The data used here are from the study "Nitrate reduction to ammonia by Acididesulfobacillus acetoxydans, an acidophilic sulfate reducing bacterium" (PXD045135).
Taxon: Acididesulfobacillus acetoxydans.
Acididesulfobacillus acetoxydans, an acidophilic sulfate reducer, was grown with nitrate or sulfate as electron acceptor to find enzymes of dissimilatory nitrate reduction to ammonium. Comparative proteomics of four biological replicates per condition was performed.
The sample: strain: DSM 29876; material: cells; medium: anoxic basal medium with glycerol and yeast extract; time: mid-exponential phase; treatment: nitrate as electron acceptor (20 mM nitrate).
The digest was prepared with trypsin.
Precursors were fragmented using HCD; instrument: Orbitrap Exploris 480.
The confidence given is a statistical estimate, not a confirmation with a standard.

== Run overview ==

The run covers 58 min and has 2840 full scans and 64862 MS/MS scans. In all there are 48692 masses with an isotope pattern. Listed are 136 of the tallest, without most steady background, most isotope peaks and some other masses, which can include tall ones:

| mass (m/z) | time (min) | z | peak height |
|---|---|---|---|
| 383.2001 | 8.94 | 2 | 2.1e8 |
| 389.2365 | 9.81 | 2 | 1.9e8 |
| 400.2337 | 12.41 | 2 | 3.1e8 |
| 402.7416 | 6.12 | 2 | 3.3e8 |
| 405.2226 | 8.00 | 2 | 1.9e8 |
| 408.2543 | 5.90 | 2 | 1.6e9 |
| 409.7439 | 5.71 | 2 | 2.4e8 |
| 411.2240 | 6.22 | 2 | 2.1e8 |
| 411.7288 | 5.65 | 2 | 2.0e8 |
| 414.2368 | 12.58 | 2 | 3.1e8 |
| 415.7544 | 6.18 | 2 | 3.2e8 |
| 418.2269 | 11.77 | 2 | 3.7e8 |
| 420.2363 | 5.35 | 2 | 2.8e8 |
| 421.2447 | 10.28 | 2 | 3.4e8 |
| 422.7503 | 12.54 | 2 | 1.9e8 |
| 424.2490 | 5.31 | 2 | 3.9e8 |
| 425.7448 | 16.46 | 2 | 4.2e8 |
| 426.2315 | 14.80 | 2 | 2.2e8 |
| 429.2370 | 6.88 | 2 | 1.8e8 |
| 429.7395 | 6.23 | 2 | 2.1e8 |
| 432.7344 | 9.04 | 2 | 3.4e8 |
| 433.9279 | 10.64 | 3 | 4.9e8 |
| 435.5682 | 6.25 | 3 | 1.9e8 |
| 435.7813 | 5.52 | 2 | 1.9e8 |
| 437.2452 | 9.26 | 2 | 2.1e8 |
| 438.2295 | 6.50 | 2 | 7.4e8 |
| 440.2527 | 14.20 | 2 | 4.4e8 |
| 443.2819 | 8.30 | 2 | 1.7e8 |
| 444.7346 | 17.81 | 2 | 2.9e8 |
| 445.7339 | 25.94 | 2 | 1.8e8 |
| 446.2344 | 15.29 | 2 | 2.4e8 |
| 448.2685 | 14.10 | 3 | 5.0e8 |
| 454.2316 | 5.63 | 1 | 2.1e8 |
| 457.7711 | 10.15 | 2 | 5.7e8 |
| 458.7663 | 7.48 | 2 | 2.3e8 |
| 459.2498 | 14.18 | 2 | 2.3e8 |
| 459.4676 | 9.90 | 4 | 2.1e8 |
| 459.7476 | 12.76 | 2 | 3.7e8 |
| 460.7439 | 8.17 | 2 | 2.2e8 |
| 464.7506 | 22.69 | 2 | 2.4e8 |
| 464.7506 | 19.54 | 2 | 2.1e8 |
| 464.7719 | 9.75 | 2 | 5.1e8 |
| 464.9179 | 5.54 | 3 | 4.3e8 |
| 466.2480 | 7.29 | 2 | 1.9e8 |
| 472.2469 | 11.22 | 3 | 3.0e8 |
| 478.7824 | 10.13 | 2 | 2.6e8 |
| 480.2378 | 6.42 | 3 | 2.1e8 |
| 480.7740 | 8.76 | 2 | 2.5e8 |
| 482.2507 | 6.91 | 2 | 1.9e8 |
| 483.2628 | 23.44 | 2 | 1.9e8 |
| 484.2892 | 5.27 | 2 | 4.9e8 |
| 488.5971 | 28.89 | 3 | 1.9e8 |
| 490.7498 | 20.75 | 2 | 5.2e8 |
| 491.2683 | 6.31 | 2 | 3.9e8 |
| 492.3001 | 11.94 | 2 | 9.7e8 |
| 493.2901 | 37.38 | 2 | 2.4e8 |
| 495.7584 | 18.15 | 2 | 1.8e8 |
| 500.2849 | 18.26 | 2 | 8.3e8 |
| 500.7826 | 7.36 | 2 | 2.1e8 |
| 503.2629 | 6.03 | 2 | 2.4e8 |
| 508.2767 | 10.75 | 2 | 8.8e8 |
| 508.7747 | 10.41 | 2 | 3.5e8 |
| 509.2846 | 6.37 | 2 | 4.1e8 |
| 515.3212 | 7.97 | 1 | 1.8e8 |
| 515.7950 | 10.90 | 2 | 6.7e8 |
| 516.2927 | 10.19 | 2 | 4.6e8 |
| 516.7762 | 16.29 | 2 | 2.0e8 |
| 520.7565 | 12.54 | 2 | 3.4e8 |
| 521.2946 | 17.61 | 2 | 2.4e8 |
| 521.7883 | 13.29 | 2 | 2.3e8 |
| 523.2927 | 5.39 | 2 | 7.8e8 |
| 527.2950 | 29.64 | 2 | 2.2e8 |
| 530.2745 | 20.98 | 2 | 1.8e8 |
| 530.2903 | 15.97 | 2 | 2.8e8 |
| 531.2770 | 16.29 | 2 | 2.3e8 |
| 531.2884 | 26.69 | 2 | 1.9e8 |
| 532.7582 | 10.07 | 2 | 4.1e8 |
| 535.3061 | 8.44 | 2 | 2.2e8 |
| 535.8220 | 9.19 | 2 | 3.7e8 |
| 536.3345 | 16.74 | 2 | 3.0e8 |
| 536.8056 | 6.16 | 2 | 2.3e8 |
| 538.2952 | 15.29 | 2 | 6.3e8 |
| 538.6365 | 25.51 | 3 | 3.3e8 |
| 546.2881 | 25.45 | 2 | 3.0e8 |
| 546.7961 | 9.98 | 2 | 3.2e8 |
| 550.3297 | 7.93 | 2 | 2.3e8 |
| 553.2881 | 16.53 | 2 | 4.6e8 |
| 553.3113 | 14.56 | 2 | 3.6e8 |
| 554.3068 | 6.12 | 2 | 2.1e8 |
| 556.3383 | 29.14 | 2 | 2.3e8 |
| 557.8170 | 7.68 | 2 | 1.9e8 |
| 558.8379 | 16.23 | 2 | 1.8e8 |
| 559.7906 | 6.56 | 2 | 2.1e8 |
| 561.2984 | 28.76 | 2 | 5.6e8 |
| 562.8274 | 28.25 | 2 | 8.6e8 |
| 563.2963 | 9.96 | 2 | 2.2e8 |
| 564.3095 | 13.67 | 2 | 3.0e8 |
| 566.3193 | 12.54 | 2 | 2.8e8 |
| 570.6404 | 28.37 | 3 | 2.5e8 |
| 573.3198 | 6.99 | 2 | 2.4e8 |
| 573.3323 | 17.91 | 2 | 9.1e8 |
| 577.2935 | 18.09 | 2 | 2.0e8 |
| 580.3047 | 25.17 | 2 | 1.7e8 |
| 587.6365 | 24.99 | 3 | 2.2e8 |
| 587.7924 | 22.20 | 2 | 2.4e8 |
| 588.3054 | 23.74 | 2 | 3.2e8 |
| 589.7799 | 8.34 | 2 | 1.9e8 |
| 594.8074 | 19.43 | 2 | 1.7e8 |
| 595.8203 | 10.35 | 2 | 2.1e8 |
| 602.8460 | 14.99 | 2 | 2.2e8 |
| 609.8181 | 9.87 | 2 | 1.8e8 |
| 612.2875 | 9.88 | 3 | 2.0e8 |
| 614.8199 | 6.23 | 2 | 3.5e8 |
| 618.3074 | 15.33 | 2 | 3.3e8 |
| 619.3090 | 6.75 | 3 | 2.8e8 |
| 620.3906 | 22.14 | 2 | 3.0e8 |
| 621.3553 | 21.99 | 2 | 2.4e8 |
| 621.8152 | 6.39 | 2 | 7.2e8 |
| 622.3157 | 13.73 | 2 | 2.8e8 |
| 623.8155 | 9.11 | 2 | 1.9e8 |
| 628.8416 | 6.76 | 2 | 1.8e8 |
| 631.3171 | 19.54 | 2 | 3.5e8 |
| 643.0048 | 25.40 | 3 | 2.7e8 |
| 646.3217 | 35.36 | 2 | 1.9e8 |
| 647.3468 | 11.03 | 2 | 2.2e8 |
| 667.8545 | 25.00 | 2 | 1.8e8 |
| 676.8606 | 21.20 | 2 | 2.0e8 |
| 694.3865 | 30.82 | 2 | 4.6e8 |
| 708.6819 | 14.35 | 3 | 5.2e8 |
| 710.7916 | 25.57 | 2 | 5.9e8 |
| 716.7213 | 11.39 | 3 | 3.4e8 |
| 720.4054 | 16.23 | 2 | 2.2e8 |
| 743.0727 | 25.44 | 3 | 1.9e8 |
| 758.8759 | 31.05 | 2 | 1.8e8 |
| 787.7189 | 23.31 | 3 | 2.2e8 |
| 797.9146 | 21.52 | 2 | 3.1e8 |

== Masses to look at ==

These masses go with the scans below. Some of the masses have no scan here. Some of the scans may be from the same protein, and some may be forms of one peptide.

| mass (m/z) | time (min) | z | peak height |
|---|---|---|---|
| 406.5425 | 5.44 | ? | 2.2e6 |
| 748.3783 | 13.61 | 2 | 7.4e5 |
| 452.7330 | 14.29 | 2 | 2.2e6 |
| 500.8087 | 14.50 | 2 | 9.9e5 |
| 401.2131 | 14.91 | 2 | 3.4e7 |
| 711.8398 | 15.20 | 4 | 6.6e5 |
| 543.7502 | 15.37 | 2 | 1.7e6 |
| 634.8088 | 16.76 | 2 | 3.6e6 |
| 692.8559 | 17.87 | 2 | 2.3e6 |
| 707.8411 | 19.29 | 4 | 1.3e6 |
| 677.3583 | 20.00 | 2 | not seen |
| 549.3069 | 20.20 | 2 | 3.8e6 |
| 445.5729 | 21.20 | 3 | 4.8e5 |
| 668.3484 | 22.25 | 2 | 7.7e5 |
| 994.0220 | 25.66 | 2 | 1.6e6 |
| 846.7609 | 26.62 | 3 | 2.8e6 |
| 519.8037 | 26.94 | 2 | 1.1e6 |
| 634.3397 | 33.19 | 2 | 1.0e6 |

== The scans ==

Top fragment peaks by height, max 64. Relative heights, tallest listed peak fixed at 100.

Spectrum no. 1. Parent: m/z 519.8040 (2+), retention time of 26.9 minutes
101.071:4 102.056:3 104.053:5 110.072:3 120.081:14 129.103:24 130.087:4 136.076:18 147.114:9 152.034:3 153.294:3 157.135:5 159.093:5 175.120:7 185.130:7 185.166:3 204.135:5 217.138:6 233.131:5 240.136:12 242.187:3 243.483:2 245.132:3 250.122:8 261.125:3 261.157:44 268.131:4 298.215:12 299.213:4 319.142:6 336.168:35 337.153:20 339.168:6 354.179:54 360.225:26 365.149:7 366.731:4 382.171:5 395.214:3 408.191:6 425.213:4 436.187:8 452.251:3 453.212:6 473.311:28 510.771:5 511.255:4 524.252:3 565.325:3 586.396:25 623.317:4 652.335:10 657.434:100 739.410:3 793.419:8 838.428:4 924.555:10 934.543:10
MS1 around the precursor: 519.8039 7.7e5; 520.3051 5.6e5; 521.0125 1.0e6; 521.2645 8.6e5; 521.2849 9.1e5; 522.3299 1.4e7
What it could be:
1) ND(-h2o)GIAILVGGK (highly likely, 85%)
Peaks accounted for: [(657.434, "y7"), (354.179, "a4"), (261.157, "y3"), (473.311, "y5"), (360.225, "y4"), (586.396, "y6"), (129.103, "y1-H2O"), (298.215, "int(IAI)"), (924.555, "y10"), (147.114, "y1"), (436.187, "b5-NH3"), (365.149, "b4-NH3"), (185.130, "int(IA)"), (339.168, "int(D(-h2o)GIA)"), (453.212, "b5"), (204.135, "y2"), (382.171, "b4"), (157.135, "int(IA-CO)"), (130.087, "y1-NH3"), (268.131, "int(D(-h2o)GI)"), (425.213, "a5")]

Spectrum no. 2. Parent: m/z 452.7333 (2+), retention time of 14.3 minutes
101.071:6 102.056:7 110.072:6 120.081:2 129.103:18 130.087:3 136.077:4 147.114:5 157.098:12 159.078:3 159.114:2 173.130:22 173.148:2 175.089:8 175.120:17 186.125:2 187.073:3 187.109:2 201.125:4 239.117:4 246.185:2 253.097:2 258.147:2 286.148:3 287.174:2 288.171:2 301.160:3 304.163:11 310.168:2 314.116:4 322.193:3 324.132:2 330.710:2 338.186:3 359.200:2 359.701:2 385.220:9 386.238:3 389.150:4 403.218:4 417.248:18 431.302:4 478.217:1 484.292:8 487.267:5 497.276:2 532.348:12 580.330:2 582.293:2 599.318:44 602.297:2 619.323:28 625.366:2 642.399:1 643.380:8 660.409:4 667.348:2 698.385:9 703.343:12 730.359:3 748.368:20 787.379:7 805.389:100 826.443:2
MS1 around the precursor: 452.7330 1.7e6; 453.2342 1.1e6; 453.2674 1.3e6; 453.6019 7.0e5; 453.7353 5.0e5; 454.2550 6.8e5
What it could be:
1) VGEW(ox)IER (highly likely, 90%)
Peaks accounted for: [(805.389, "y6"), (619.323, "y4"), (748.368, "y5"), (417.248, "y3"), (129.103, "a2"), (175.120, "y1"), (157.098, "b2"), (304.163, "y2"), (102.056, "E immonium"), (787.379, "y6-H2O"), (389.150, "int(GEW(ox))"), (730.359, "y5-H2O"), (187.073, "int(GE)"), (159.078, "int(GE-CO)"), (301.160, "y4-H2O++"), (258.147, "a3"), (602.297, "y4-NH3"), (310.168, "y4++")]

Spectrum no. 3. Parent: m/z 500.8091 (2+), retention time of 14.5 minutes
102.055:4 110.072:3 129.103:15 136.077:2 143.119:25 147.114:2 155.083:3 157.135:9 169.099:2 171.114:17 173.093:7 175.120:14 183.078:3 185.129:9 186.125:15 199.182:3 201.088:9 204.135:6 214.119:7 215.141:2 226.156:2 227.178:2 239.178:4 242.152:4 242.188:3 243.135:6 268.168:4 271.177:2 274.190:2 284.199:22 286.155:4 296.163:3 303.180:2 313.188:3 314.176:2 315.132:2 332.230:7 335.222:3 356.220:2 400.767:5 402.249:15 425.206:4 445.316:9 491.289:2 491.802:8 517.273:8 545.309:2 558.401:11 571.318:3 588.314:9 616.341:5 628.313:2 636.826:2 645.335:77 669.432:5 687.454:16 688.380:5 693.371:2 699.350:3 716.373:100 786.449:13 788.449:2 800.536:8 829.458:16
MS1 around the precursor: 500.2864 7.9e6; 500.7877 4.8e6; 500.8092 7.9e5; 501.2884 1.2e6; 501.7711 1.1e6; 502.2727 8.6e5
What it could be:
1) EAIEILKGK (almost certain, 99%)
Peaks accounted for: [(687.454, "y6"), (129.103, "y1-H2O"), (186.125, "y2-H2O"), (558.401, "y5"), (445.316, "y4"), (201.088, "b2"), (491.802, "p-H2O++"), (800.536, "y7"), (173.093, "a2"), (332.230, "y3"), (204.135, "y2"), (400.767, "y7++"), (669.432, "y6-H2O"), (102.055, "a1"), (425.206, "b4-H2O"), (296.163, "b3-H2O"), (335.222, "y6-H2O++"), (183.078, "b2-H2O"), (314.176, "b3"), (147.114, "y1")]
Probably co-isolated: GLIAGADVQR/2 at m/z 500.29, with b2 171.114, y1 175.120, b3 284.199, y2 303.180, y3 402.249, y4 517.273, y5 588.314, y6 645.335, y7 716.373, y8 829.458

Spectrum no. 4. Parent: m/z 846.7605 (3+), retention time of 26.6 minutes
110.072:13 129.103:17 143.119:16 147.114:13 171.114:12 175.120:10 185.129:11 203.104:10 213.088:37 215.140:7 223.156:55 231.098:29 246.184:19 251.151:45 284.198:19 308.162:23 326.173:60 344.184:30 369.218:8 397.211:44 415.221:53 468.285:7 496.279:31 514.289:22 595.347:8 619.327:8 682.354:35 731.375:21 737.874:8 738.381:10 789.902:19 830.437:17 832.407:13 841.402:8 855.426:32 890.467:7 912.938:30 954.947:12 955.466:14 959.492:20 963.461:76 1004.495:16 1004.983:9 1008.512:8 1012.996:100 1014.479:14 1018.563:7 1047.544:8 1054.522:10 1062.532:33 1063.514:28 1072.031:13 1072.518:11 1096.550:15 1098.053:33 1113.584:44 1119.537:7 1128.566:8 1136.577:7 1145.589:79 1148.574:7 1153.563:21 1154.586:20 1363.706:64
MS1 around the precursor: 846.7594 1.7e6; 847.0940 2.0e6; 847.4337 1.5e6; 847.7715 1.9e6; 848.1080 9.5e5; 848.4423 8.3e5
What it could be:
1) ETIAVVTDMSQPLGHEVGNANEVK (almost certain, 99%)
Peaks accounted for: [(1012.996, "y19++"), (1145.589, "y22-H2O++"), (963.461, "y18++"), (1363.706, "y13"), (326.173, "b3-H2O"), (415.221, "b4"), (397.211, "b4-H2O"), (213.088, "b2-H2O"), (682.354, "y13++"), (1098.053, "y21++"), (1062.532, "y20++"), (855.426, "y16++"), (496.279, "b5-H2O"), (912.938, "y17++"), (344.184, "b3"), (231.098, "b2"), (514.289, "b5"), (1153.563, "y11"), (731.375, "y7"), (959.492, "y9"), (1154.586, "y22++"), (246.184, "y2"), (284.198, "int(IAV)"), (789.902, "y15++"), (129.103, "y1-H2O"), (830.437, "y8"), (143.119, "int(AV-CO)"), (1004.495, "y19-NH3++"), (1096.550, "y10"), (110.072, "H immonium"), (147.114, "y1"), (954.947, "y18-NH3++"), (171.114, "int(AV)"), (185.129, "int(IA)"), (738.381, "y14-NH3++ 13C"), (203.104, "a2"), (595.347, "b6-H2O"), (737.874, "y14-NH3++"), (215.140, "int(TI)")]

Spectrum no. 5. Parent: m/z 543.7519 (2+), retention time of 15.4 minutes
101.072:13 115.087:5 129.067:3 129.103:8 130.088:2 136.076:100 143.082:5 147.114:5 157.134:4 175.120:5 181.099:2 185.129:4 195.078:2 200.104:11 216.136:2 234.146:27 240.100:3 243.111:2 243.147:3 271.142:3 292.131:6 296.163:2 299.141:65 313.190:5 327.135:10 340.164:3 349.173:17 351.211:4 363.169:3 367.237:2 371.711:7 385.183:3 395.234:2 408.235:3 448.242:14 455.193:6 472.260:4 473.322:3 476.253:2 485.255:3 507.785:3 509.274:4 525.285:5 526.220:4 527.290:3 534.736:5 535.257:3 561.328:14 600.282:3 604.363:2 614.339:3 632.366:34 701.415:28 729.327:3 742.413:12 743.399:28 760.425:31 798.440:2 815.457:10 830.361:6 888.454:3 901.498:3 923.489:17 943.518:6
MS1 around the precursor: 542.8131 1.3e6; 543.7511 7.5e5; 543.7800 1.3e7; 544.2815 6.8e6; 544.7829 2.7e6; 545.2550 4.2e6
What it could be:
1) QQTEDYFR (almost certain, 99%)
Peaks accounted for: [(136.076, "Y immonium"), (101.072, "a1"), (292.131, "y4-NH3++"), (175.120, "y1"), (485.255, "y3"), (600.282, "y4"), (340.164, "b3-H2O"), (729.327, "y5"), (240.100, "b2-NH3")]

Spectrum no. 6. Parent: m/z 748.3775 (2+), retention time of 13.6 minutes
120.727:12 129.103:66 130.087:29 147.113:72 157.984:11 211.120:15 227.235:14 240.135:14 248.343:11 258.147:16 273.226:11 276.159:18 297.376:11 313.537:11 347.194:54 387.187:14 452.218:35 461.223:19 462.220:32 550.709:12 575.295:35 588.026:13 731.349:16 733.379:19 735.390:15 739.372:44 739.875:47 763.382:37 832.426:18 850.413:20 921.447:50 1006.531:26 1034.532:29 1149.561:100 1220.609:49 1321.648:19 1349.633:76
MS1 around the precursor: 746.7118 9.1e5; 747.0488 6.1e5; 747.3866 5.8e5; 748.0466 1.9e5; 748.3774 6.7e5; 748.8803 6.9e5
What it could be:
1) ARESGYVSAIDAEK (almost certain, 99%)
Peaks accounted for: [(1149.561, "b11"), (1349.633, "b13"), (147.113, "y1"), (129.103, "y1-H2O"), (347.194, "y3"), (921.447, "b9"), (1220.609, "b12"), (739.875, "p-NH3++"), (739.372, "p-H2O++"), (763.382, "b7"), (452.218, "b9-H2O++"), (575.295, "y5"), (462.220, "y4"), (1034.532, "b10"), (130.087, "y1-NH3"), (1006.531, "a10"), (850.413, "b8"), (1321.648, "a13"), (733.379, "y7"), (461.223, "b9++"), (276.159, "y2"), (258.147, "y2-H2O"), (211.120, "b2-NH3"), (387.187, "int(SAID)")]

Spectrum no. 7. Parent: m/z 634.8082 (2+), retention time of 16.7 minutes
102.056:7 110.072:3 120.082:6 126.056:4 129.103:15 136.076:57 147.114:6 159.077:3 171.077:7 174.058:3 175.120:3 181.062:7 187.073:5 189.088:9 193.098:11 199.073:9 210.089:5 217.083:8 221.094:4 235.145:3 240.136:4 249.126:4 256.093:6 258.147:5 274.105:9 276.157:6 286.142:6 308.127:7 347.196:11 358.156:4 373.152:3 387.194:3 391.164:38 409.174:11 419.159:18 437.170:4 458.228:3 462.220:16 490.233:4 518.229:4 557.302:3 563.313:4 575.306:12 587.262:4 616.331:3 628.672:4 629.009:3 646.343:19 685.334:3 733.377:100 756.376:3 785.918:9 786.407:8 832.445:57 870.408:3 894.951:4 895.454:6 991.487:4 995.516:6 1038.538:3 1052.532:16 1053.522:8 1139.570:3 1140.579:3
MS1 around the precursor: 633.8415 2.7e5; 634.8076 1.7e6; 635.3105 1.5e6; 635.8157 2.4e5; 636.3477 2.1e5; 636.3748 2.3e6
Against scan 6, the neutral mass is about 227.14 Da lighter. The peaks in common include scan 6's y1, y2, y3, y4, y5 and y7.
What it could be:
1) ESGYVSAIDAEK (almost certain, 99%)
Peaks accounted for: [(733.377, "y7"), (832.445, "y8"), (136.076, "Y immonium"), (646.343, "y6"), (419.159, "b4-H2O"), (1052.532, "y10"), (462.220, "y4"), (129.103, "y1-H2O"), (575.306, "y5"), (193.098, "int(GY-CO)"), (347.196, "y3"), (409.174, "a4"), (199.073, "b2-H2O"), (274.105, "b3"), (189.088, "a2"), (217.083, "b2"), (102.056, "a1"), (308.127, "int(SGY)"), (256.093, "b3-H2O"), (995.516, "y9"), (147.114, "y1"), (276.157, "y2"), (258.147, "y2-H2O"), (187.073, "int(DA)"), (518.229, "b5-H2O"), (437.170, "b4"), (221.094, "int(GY)"), (1140.579, "y11 13C"), (159.077, "int(SA)"), (1139.570, "y11"), (557.302, "y5-H2O")]

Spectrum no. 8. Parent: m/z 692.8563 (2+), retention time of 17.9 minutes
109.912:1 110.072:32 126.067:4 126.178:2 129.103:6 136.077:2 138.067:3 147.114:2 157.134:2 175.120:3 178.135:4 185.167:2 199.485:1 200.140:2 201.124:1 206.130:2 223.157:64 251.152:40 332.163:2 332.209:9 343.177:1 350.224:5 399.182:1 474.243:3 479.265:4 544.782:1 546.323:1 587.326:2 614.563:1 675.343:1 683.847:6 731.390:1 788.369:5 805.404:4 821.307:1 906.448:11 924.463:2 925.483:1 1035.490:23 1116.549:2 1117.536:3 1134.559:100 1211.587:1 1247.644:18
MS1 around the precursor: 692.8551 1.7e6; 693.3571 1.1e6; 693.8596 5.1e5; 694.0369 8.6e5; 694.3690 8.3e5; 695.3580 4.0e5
What it could be:
1) HIVETW(diox)LNNAR (highly likely, 90%)
Peaks accounted for: [(1134.559, "y9"), (223.157, "a2"), (251.152, "b2"), (110.072, "H immonium"), (1035.490, "y8"), (1247.644, "y10"), (906.448, "y7"), (332.209, "b3-H2O"), (683.847, "p-H2O++"), (350.224, "b3"), (788.369, "y6-NH3"), (479.265, "b4"), (805.404, "y6"), (175.120, "y1"), (474.243, "y4"), (1117.536, "y9-NH3"), (587.326, "y5"), (1116.549, "y9-H2O"), (332.163, "int(W(diox)L)"), (343.177, "y3-NH3")]

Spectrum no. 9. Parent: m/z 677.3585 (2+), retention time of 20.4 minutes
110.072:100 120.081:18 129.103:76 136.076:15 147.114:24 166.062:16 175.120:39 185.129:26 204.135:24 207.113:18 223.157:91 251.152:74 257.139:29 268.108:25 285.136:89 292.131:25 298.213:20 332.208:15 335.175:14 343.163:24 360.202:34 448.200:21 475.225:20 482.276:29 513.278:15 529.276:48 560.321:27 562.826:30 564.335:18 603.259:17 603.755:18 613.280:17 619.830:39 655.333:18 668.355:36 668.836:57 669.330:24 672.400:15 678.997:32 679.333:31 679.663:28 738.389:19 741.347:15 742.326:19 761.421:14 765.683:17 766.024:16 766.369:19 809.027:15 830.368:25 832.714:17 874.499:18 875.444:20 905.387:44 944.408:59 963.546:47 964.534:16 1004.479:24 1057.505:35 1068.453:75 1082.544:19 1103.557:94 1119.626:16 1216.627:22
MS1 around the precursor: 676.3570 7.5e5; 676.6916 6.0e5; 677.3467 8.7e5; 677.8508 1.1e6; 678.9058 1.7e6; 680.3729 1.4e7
Relative to scan 8, the neutral mass is about 31.00 Da lighter. Recurring here: that scan's b2 and y1. Moved by the same mass: scan 8's y7 to 875.444, y8 to 1004.479, y9 to 1103.557, y10 to 1216.627.
What it could be:
1) HIVETWLN(deam)NAR (highly likely, 90%)
Peaks accounted for: [(110.072, "H immonium"), (1103.557, "y9"), (223.157, "a2"), (251.152, "b2"), (668.836, "p-NH3++"), (175.120, "y1"), (668.355, "p-H2O++"), (360.202, "y3"), (343.163, "int(LN(deam)N)"), (1004.479, "y8"), (1216.627, "y10"), (475.225, "y4"), (875.444, "y7"), (332.208, "b3-H2O")]

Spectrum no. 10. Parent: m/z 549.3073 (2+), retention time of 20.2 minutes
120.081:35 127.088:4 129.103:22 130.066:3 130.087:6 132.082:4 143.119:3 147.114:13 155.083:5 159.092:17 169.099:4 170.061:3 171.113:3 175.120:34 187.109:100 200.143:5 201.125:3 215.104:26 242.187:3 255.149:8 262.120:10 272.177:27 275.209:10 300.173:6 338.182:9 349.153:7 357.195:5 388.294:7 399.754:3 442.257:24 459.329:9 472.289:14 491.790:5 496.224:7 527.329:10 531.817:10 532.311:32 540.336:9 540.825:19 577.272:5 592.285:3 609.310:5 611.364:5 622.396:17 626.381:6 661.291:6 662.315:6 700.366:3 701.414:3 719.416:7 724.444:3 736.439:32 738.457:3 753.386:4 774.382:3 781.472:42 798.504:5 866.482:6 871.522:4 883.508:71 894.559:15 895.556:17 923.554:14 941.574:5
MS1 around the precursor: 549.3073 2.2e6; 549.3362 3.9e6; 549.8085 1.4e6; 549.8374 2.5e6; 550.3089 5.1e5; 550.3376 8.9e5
What it could be:
1) DVFNYALKK (almost certain, 99%)
Peaks accounted for: [(187.109, "a2"), (883.508, "y7"), (120.081, "F immonium"), (736.439, "y6"), (215.104, "b2"), (442.257, "y7++"), (129.103, "y1-H2O"), (622.396, "y5"), (147.114, "y1"), (275.209, "y2"), (262.120, "int(FN)"), (459.329, "y4"), (496.224, "int(FNYA)"), (388.294, "y3"), (719.416, "y6-NH3"), (349.153, "int(NYA)"), (866.482, "y7-NH3"), (130.087, "y1-NH3"), (491.790, "y8++"), (242.187, "int(LK)")]
Probably co-isolated: WLGIRPTVR/2 at m/z 549.34, with y1 175.120, b2 300.173, b3 357.195, y4 472.289, b5 626.381, b8 923.554

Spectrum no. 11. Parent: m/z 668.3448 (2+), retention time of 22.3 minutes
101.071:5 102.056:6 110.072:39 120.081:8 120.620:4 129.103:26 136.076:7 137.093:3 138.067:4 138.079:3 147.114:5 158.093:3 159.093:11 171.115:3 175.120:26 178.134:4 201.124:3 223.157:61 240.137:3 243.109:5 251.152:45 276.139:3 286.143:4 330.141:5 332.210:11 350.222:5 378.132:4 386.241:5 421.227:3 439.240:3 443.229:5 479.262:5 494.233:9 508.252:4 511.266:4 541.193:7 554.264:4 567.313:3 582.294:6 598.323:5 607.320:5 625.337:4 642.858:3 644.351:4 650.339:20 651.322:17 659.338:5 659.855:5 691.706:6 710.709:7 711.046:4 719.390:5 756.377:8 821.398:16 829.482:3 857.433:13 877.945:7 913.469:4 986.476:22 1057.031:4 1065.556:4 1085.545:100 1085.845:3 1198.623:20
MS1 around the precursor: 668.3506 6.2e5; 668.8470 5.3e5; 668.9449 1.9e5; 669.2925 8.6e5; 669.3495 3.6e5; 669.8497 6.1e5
What it could be:
1) HIVETWLN(-nh3)NAR (less likely, 35%)
2) HIVETWLNN(-nh3)AR (less likely, 35%)
Fragments explained for the leading candidate: [(1085.545, "y9"), (223.157, "a2"), (251.152, "b2"), (110.072, "H immonium"), (175.120, "y1"), (986.476, "y8"), (1198.623, "y10"), (857.433, "y7"), (159.093, "W immonium"), (332.210, "b3-H2O"), (756.377, "y6"), (102.056, "E immonium"), (479.262, "b4"), (350.222, "b3"), (659.338, "p-H2O++"), (158.093, "y1-NH3")]

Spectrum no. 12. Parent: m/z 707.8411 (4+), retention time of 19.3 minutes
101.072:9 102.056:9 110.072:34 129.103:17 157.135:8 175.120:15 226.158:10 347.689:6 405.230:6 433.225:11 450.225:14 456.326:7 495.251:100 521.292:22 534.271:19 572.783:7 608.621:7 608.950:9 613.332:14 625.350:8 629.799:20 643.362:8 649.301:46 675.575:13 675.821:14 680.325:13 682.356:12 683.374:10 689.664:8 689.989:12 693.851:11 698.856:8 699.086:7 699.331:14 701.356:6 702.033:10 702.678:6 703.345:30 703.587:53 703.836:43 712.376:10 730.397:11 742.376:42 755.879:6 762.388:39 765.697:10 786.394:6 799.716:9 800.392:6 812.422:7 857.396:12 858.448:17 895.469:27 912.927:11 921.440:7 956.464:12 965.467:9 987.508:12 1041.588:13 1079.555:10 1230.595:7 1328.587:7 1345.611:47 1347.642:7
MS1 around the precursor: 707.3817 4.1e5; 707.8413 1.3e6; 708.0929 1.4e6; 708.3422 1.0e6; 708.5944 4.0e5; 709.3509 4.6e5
What it could be:
1) EFRPLSQEQDDPKNTSGHLDEMVR (almost certain, 99%)
Peaks accounted for: [(495.251, "y13+++"), (703.587, "p-NH3++++"), (1345.611, "b11"), (649.301, "y5"), (703.836, "p-NH3++++ 13C"), (742.376, "y13++"), (762.388, "y6"), (110.072, "H immonium"), (703.345, "p-H2O++++"), (629.799, "y11++"), (534.271, "y4"), (858.448, "b7"), (175.120, "y1"), (450.225, "y7++"), (987.508, "b8"), (857.396, "y15++"), (956.464, "y8"), (912.927, "y16-NH3++"), (693.851, "y12++"), (730.397, "b6"), (433.225, "b3"), (712.376, "b6-H2O"), (226.158, "int(PK)"), (765.697, "b20+++"), (965.467, "b17++"), (101.072, "Q immonium"), (102.056, "a1"), (689.664, "b18+++"), (643.362, "b5"), (625.350, "b5-H2O"), (1328.587, "b11-NH3"), (921.440, "y16++"), (1230.595, "b10"), (572.783, "y10++"), (405.230, "y3")]

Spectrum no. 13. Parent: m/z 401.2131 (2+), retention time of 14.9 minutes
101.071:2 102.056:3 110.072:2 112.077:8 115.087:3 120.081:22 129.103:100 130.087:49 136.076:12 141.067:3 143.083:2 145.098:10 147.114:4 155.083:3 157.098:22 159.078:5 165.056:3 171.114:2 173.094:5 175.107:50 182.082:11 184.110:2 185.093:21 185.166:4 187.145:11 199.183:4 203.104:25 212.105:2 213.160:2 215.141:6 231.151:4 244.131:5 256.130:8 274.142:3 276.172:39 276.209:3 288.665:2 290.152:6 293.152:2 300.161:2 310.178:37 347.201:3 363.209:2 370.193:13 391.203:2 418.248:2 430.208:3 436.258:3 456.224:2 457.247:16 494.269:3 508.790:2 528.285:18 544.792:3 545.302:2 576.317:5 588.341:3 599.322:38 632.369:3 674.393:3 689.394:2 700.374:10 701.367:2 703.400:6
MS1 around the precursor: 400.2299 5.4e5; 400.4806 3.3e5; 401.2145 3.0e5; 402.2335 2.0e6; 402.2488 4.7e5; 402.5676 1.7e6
What it could be:
1) TTAAFKY (almost certain, 99%)
Peaks accounted for: [(175.107, "a2"), (276.172, "int(FK)"), (599.322, "y5"), (310.178, "y2"), (203.104, "b2"), (120.081, "F immonium"), (185.093, "b2-H2O"), (528.285, "y4"), (457.247, "y3"), (136.076, "Y immonium"), (182.082, "y1"), (145.098, "int(TA-CO)"), (700.374, "y6"), (256.130, "b3-H2O"), (290.152, "int(AAF)"), (244.131, "int(TAA)"), (173.094, "int(TA)"), (115.087, "int(AA-CO)"), (274.142, "b3"), (155.083, "int(TA-H2O)"), (418.248, "int(AAFK)"), (293.152, "y2-NH3"), (143.083, "int(AA)"), (391.203, "int(TAAF)")]

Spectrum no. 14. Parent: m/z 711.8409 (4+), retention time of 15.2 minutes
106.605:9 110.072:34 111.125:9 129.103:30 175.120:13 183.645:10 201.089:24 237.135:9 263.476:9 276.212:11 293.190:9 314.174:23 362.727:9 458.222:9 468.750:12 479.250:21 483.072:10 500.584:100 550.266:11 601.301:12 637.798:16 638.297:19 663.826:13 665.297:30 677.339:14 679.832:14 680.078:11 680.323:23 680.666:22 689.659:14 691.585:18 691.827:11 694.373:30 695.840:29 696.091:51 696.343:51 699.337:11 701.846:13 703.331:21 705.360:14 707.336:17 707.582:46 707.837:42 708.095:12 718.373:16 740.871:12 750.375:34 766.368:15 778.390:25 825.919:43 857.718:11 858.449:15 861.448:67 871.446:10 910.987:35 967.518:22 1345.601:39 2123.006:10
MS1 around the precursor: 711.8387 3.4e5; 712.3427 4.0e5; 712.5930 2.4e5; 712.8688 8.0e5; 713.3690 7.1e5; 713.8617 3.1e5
Against scan 12, this peptide measures about 16.00 Da heavier. Recurring here: scan 12's b7, b11, b18+++ and y1. Shifted by that mass, divided by the ion's charge: that scan's y4 to 550.266, y5 to 665.297, y6 to 778.390, y7++ to 458.222, y11++ to 637.798.
What it could be:
1) EFRPLSQEQDDPKNTSGHLDEM(ox)VR (highly likely, 90%)
Peaks accounted for: [(500.584, "y13+++"), (696.091, "p-CH4SO++++ 13C"), (696.343, "p-CH4SO++++ 13C2"), (707.582, "p-NH3++++"), (707.837, "p-NH3++++ 13C"), (1345.601, "b11"), (750.375, "y13++"), (110.072, "H immonium"), (665.297, "y5"), (695.840, "p-CH4SO++++"), (778.390, "y6"), (638.297, "y11++ 13C"), (707.336, "p-H2O++++"), (718.373, "y13-CH4SO++"), (637.798, "y11++"), (858.449, "b7"), (689.659, "b18+++"), (701.846, "y12++"), (175.120, "y1"), (601.301, "y5-CH4SO"), (550.266, "y4"), (857.718, "b22+++"), (458.222, "y7++")]

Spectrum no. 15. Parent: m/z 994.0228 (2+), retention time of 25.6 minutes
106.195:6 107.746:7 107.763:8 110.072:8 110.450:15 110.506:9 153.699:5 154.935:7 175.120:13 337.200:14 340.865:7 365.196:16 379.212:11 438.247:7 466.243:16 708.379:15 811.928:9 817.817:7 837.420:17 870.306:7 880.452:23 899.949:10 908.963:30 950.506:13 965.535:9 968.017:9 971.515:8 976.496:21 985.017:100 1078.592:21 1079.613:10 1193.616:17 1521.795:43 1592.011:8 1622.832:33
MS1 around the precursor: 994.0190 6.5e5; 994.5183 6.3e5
What it could be:
1) GLGHTGGTIDKLESIEGFR (almost certain, 99%)
Peaks accounted for: [(985.017, "p-H2O++"), (1521.795, "y14"), (1622.832, "y15"), (908.963, "y17++"), (880.452, "y16++"), (1078.592, "y9"), (837.420, "y7"), (1193.616, "y10"), (365.196, "b4"), (466.243, "b5"), (708.379, "y6"), (337.200, "a4"), (950.506, "y8"), (175.120, "y1"), (379.212, "y3"), (899.949, "y17-H2O++"), (811.928, "y15++"), (110.072, "H immonium"), (438.247, "a5")]

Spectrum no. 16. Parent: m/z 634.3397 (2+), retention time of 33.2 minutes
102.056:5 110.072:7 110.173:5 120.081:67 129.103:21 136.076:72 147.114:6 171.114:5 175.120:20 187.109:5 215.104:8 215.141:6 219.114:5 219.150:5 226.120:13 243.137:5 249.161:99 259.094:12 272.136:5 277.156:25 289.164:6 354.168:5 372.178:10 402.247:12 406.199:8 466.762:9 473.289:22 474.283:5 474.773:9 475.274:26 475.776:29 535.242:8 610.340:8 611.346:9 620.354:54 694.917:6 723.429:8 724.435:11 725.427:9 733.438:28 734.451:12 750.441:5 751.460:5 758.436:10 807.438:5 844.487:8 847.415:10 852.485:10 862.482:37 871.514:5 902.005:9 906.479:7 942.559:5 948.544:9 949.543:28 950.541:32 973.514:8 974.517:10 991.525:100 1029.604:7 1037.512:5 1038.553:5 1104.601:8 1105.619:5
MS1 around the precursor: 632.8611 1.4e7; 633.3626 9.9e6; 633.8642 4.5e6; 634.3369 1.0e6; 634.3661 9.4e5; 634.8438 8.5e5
What it could be:
1) YIEELFALNR (almost certain, 99%)
Peaks accounted for: [(991.525, "y8"), (249.161, "a2"), (136.076, "Y immonium"), (120.081, "F immonium"), (620.354, "y5"), (862.482, "y7"), (733.438, "y6"), (277.156, "b2"), (473.289, "y4"), (175.120, "y1"), (259.094, "int(EE)"), (402.247, "y3"), (372.178, "int(IEE)"), (406.199, "b3"), (535.242, "b4"), (973.514, "y8-H2O"), (1104.601, "y9"), (215.141, "int(IE-CO)"), (289.164, "y2"), (243.137, "int(IE)"), (219.114, "int(FA)"), (354.168, "int(IEE-H2O)"), (102.056, "E immonium"), (272.136, "y2-NH3")]

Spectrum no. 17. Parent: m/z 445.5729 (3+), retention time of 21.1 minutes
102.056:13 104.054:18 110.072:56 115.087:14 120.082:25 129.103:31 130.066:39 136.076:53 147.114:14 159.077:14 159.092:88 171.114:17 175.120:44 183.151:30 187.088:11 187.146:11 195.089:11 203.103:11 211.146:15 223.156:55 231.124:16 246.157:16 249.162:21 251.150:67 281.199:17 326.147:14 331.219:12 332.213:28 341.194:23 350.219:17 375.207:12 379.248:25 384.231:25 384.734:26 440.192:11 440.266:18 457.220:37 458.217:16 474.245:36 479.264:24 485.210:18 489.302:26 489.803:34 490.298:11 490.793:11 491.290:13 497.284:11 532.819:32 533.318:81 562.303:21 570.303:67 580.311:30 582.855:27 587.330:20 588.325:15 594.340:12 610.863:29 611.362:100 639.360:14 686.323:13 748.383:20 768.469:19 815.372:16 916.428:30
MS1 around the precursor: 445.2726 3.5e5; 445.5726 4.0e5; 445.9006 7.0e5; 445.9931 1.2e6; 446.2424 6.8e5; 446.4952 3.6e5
Relative to scan 8, this peptide measures about 50.00 Da lighter. The peaks in common include that scan's b2, b3, b4, y1, y4 and y5.
What it could be:
1) HIVET(-h2o)WLNNAR (more likely than not, 65%)
Peaks accounted for: [(159.092, "W immonium"), (251.150, "b2"), (570.303, "y5-NH3"), (110.072, "H immonium"), (223.156, "a2"), (175.120, "y1"), (457.220, "y4-NH3"), (474.245, "y4"), (332.213, "b3-H2O"), (479.264, "b4"), (562.303, "b5"), (748.383, "b6"), (587.330, "y5"), (350.219, "b3"), (246.157, "y2"), (102.056, "E immonium")]

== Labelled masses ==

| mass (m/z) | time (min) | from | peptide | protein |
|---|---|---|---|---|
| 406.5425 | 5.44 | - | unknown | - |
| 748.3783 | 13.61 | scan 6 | ARESGYVSAIDAEK | Pyrimidine-nucleoside phosphorylase (A0A8S0W2D9) |
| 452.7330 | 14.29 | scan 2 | VGEW(ox)IER | Sulfite reductase (NADPH) (A0A8S0X3E4) |
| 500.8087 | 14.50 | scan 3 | EAIEILKGK | Pyrimidine-nucleoside phosphorylase (A0A8S0W2D9) |
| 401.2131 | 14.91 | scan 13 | TTAAFKY | Sulfite reductase (NADPH) (A0A8S0X3E4) |
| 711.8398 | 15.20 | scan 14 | EFRPLSQEQDDPKNTSGHLDEM(ox)VR | CRISPR-associated protein Cas10/Cmr2, subtype III-B (A0A8S0XCT3) |
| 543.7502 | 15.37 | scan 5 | QQTEDYFR | CRISPR-associated protein Cas10/Cmr2, subtype III-B (A0A8S0XCT3) |
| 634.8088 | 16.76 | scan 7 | ESGYVSAIDAEK | Pyrimidine-nucleoside phosphorylase (A0A8S0W2D9) |
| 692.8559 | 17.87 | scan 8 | HIVETW(diox)LNNAR | Sulfite reductase (NADPH) (A0A8S0X3E4) |
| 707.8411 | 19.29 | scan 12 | EFRPLSQEQDDPKNTSGHLDEMVR | CRISPR-associated protein Cas10/Cmr2, subtype III-B (A0A8S0XCT3) |
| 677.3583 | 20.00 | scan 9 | HIVETWLN(deam)NAR | Sulfite reductase (NADPH) (A0A8S0X3E4) |
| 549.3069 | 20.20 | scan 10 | DVFNYALKK | Bacteriophage Tuc2009, YjcQ (A0A8S0WM17) |
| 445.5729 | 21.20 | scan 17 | HIVET(-h2o)WLNNAR (uncertain) | Sulfite reductase (NADPH) (A0A8S0X3E4), if the peptide is right |
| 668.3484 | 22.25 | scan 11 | HIVETWLN(-nh3)NAR (only a guess) | Sulfite reductase (NADPH) (A0A8S0X3E4), if the peptide is right |
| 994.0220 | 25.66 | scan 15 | GLGHTGGTIDKLESIEGFR | Pyrimidine-nucleoside phosphorylase (A0A8S0W2D9) |
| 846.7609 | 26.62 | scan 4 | ETIAVVTDMSQPLGHEVGNANEVK | Pyrimidine-nucleoside phosphorylase (A0A8S0W2D9) |
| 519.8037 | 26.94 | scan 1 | ND(-h2o)GIAILVGGK | Sulfite reductase (NADPH) (A0A8S0X3E4) |
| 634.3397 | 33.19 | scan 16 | YIEELFALNR | Bacteriophage Tuc2009, YjcQ (A0A8S0WM17) |

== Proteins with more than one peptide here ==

- Scans 1, 2, 8, 9 and 13: 4 peptides of Sulfite reductase (NADPH) (DEACI_0669, A0A8S0X3E4). These scans cover residues 250-260, 294-304, 309-315 and 346-352 of its 352 residues. Scans 11 and 17 may belong here too.
- Scans 3, 4, 6, 7 and 15: 5 peptides of Pyrimidine-nucleoside phosphorylase (DEACI_1291, A0A8S0W2D9). These scans cover residues 113-131, 231-263 and 340-353 of its 433 residues.
- Scans 5, 12 and 14: 2 peptides of CRISPR-associated protein Cas10/Cmr2, subtype III-B (DEACI_0433, A0A8S0XCT3). These scans cover residues 114-121 and 503-526 of its 592 residues.
- Scans 10 and 16: 2 peptides of Bacteriophage Tuc2009, YjcQ (DEACI_0536, A0A8S0WM17). These scans cover residues 37-45 and 83-92 of its 126 residues.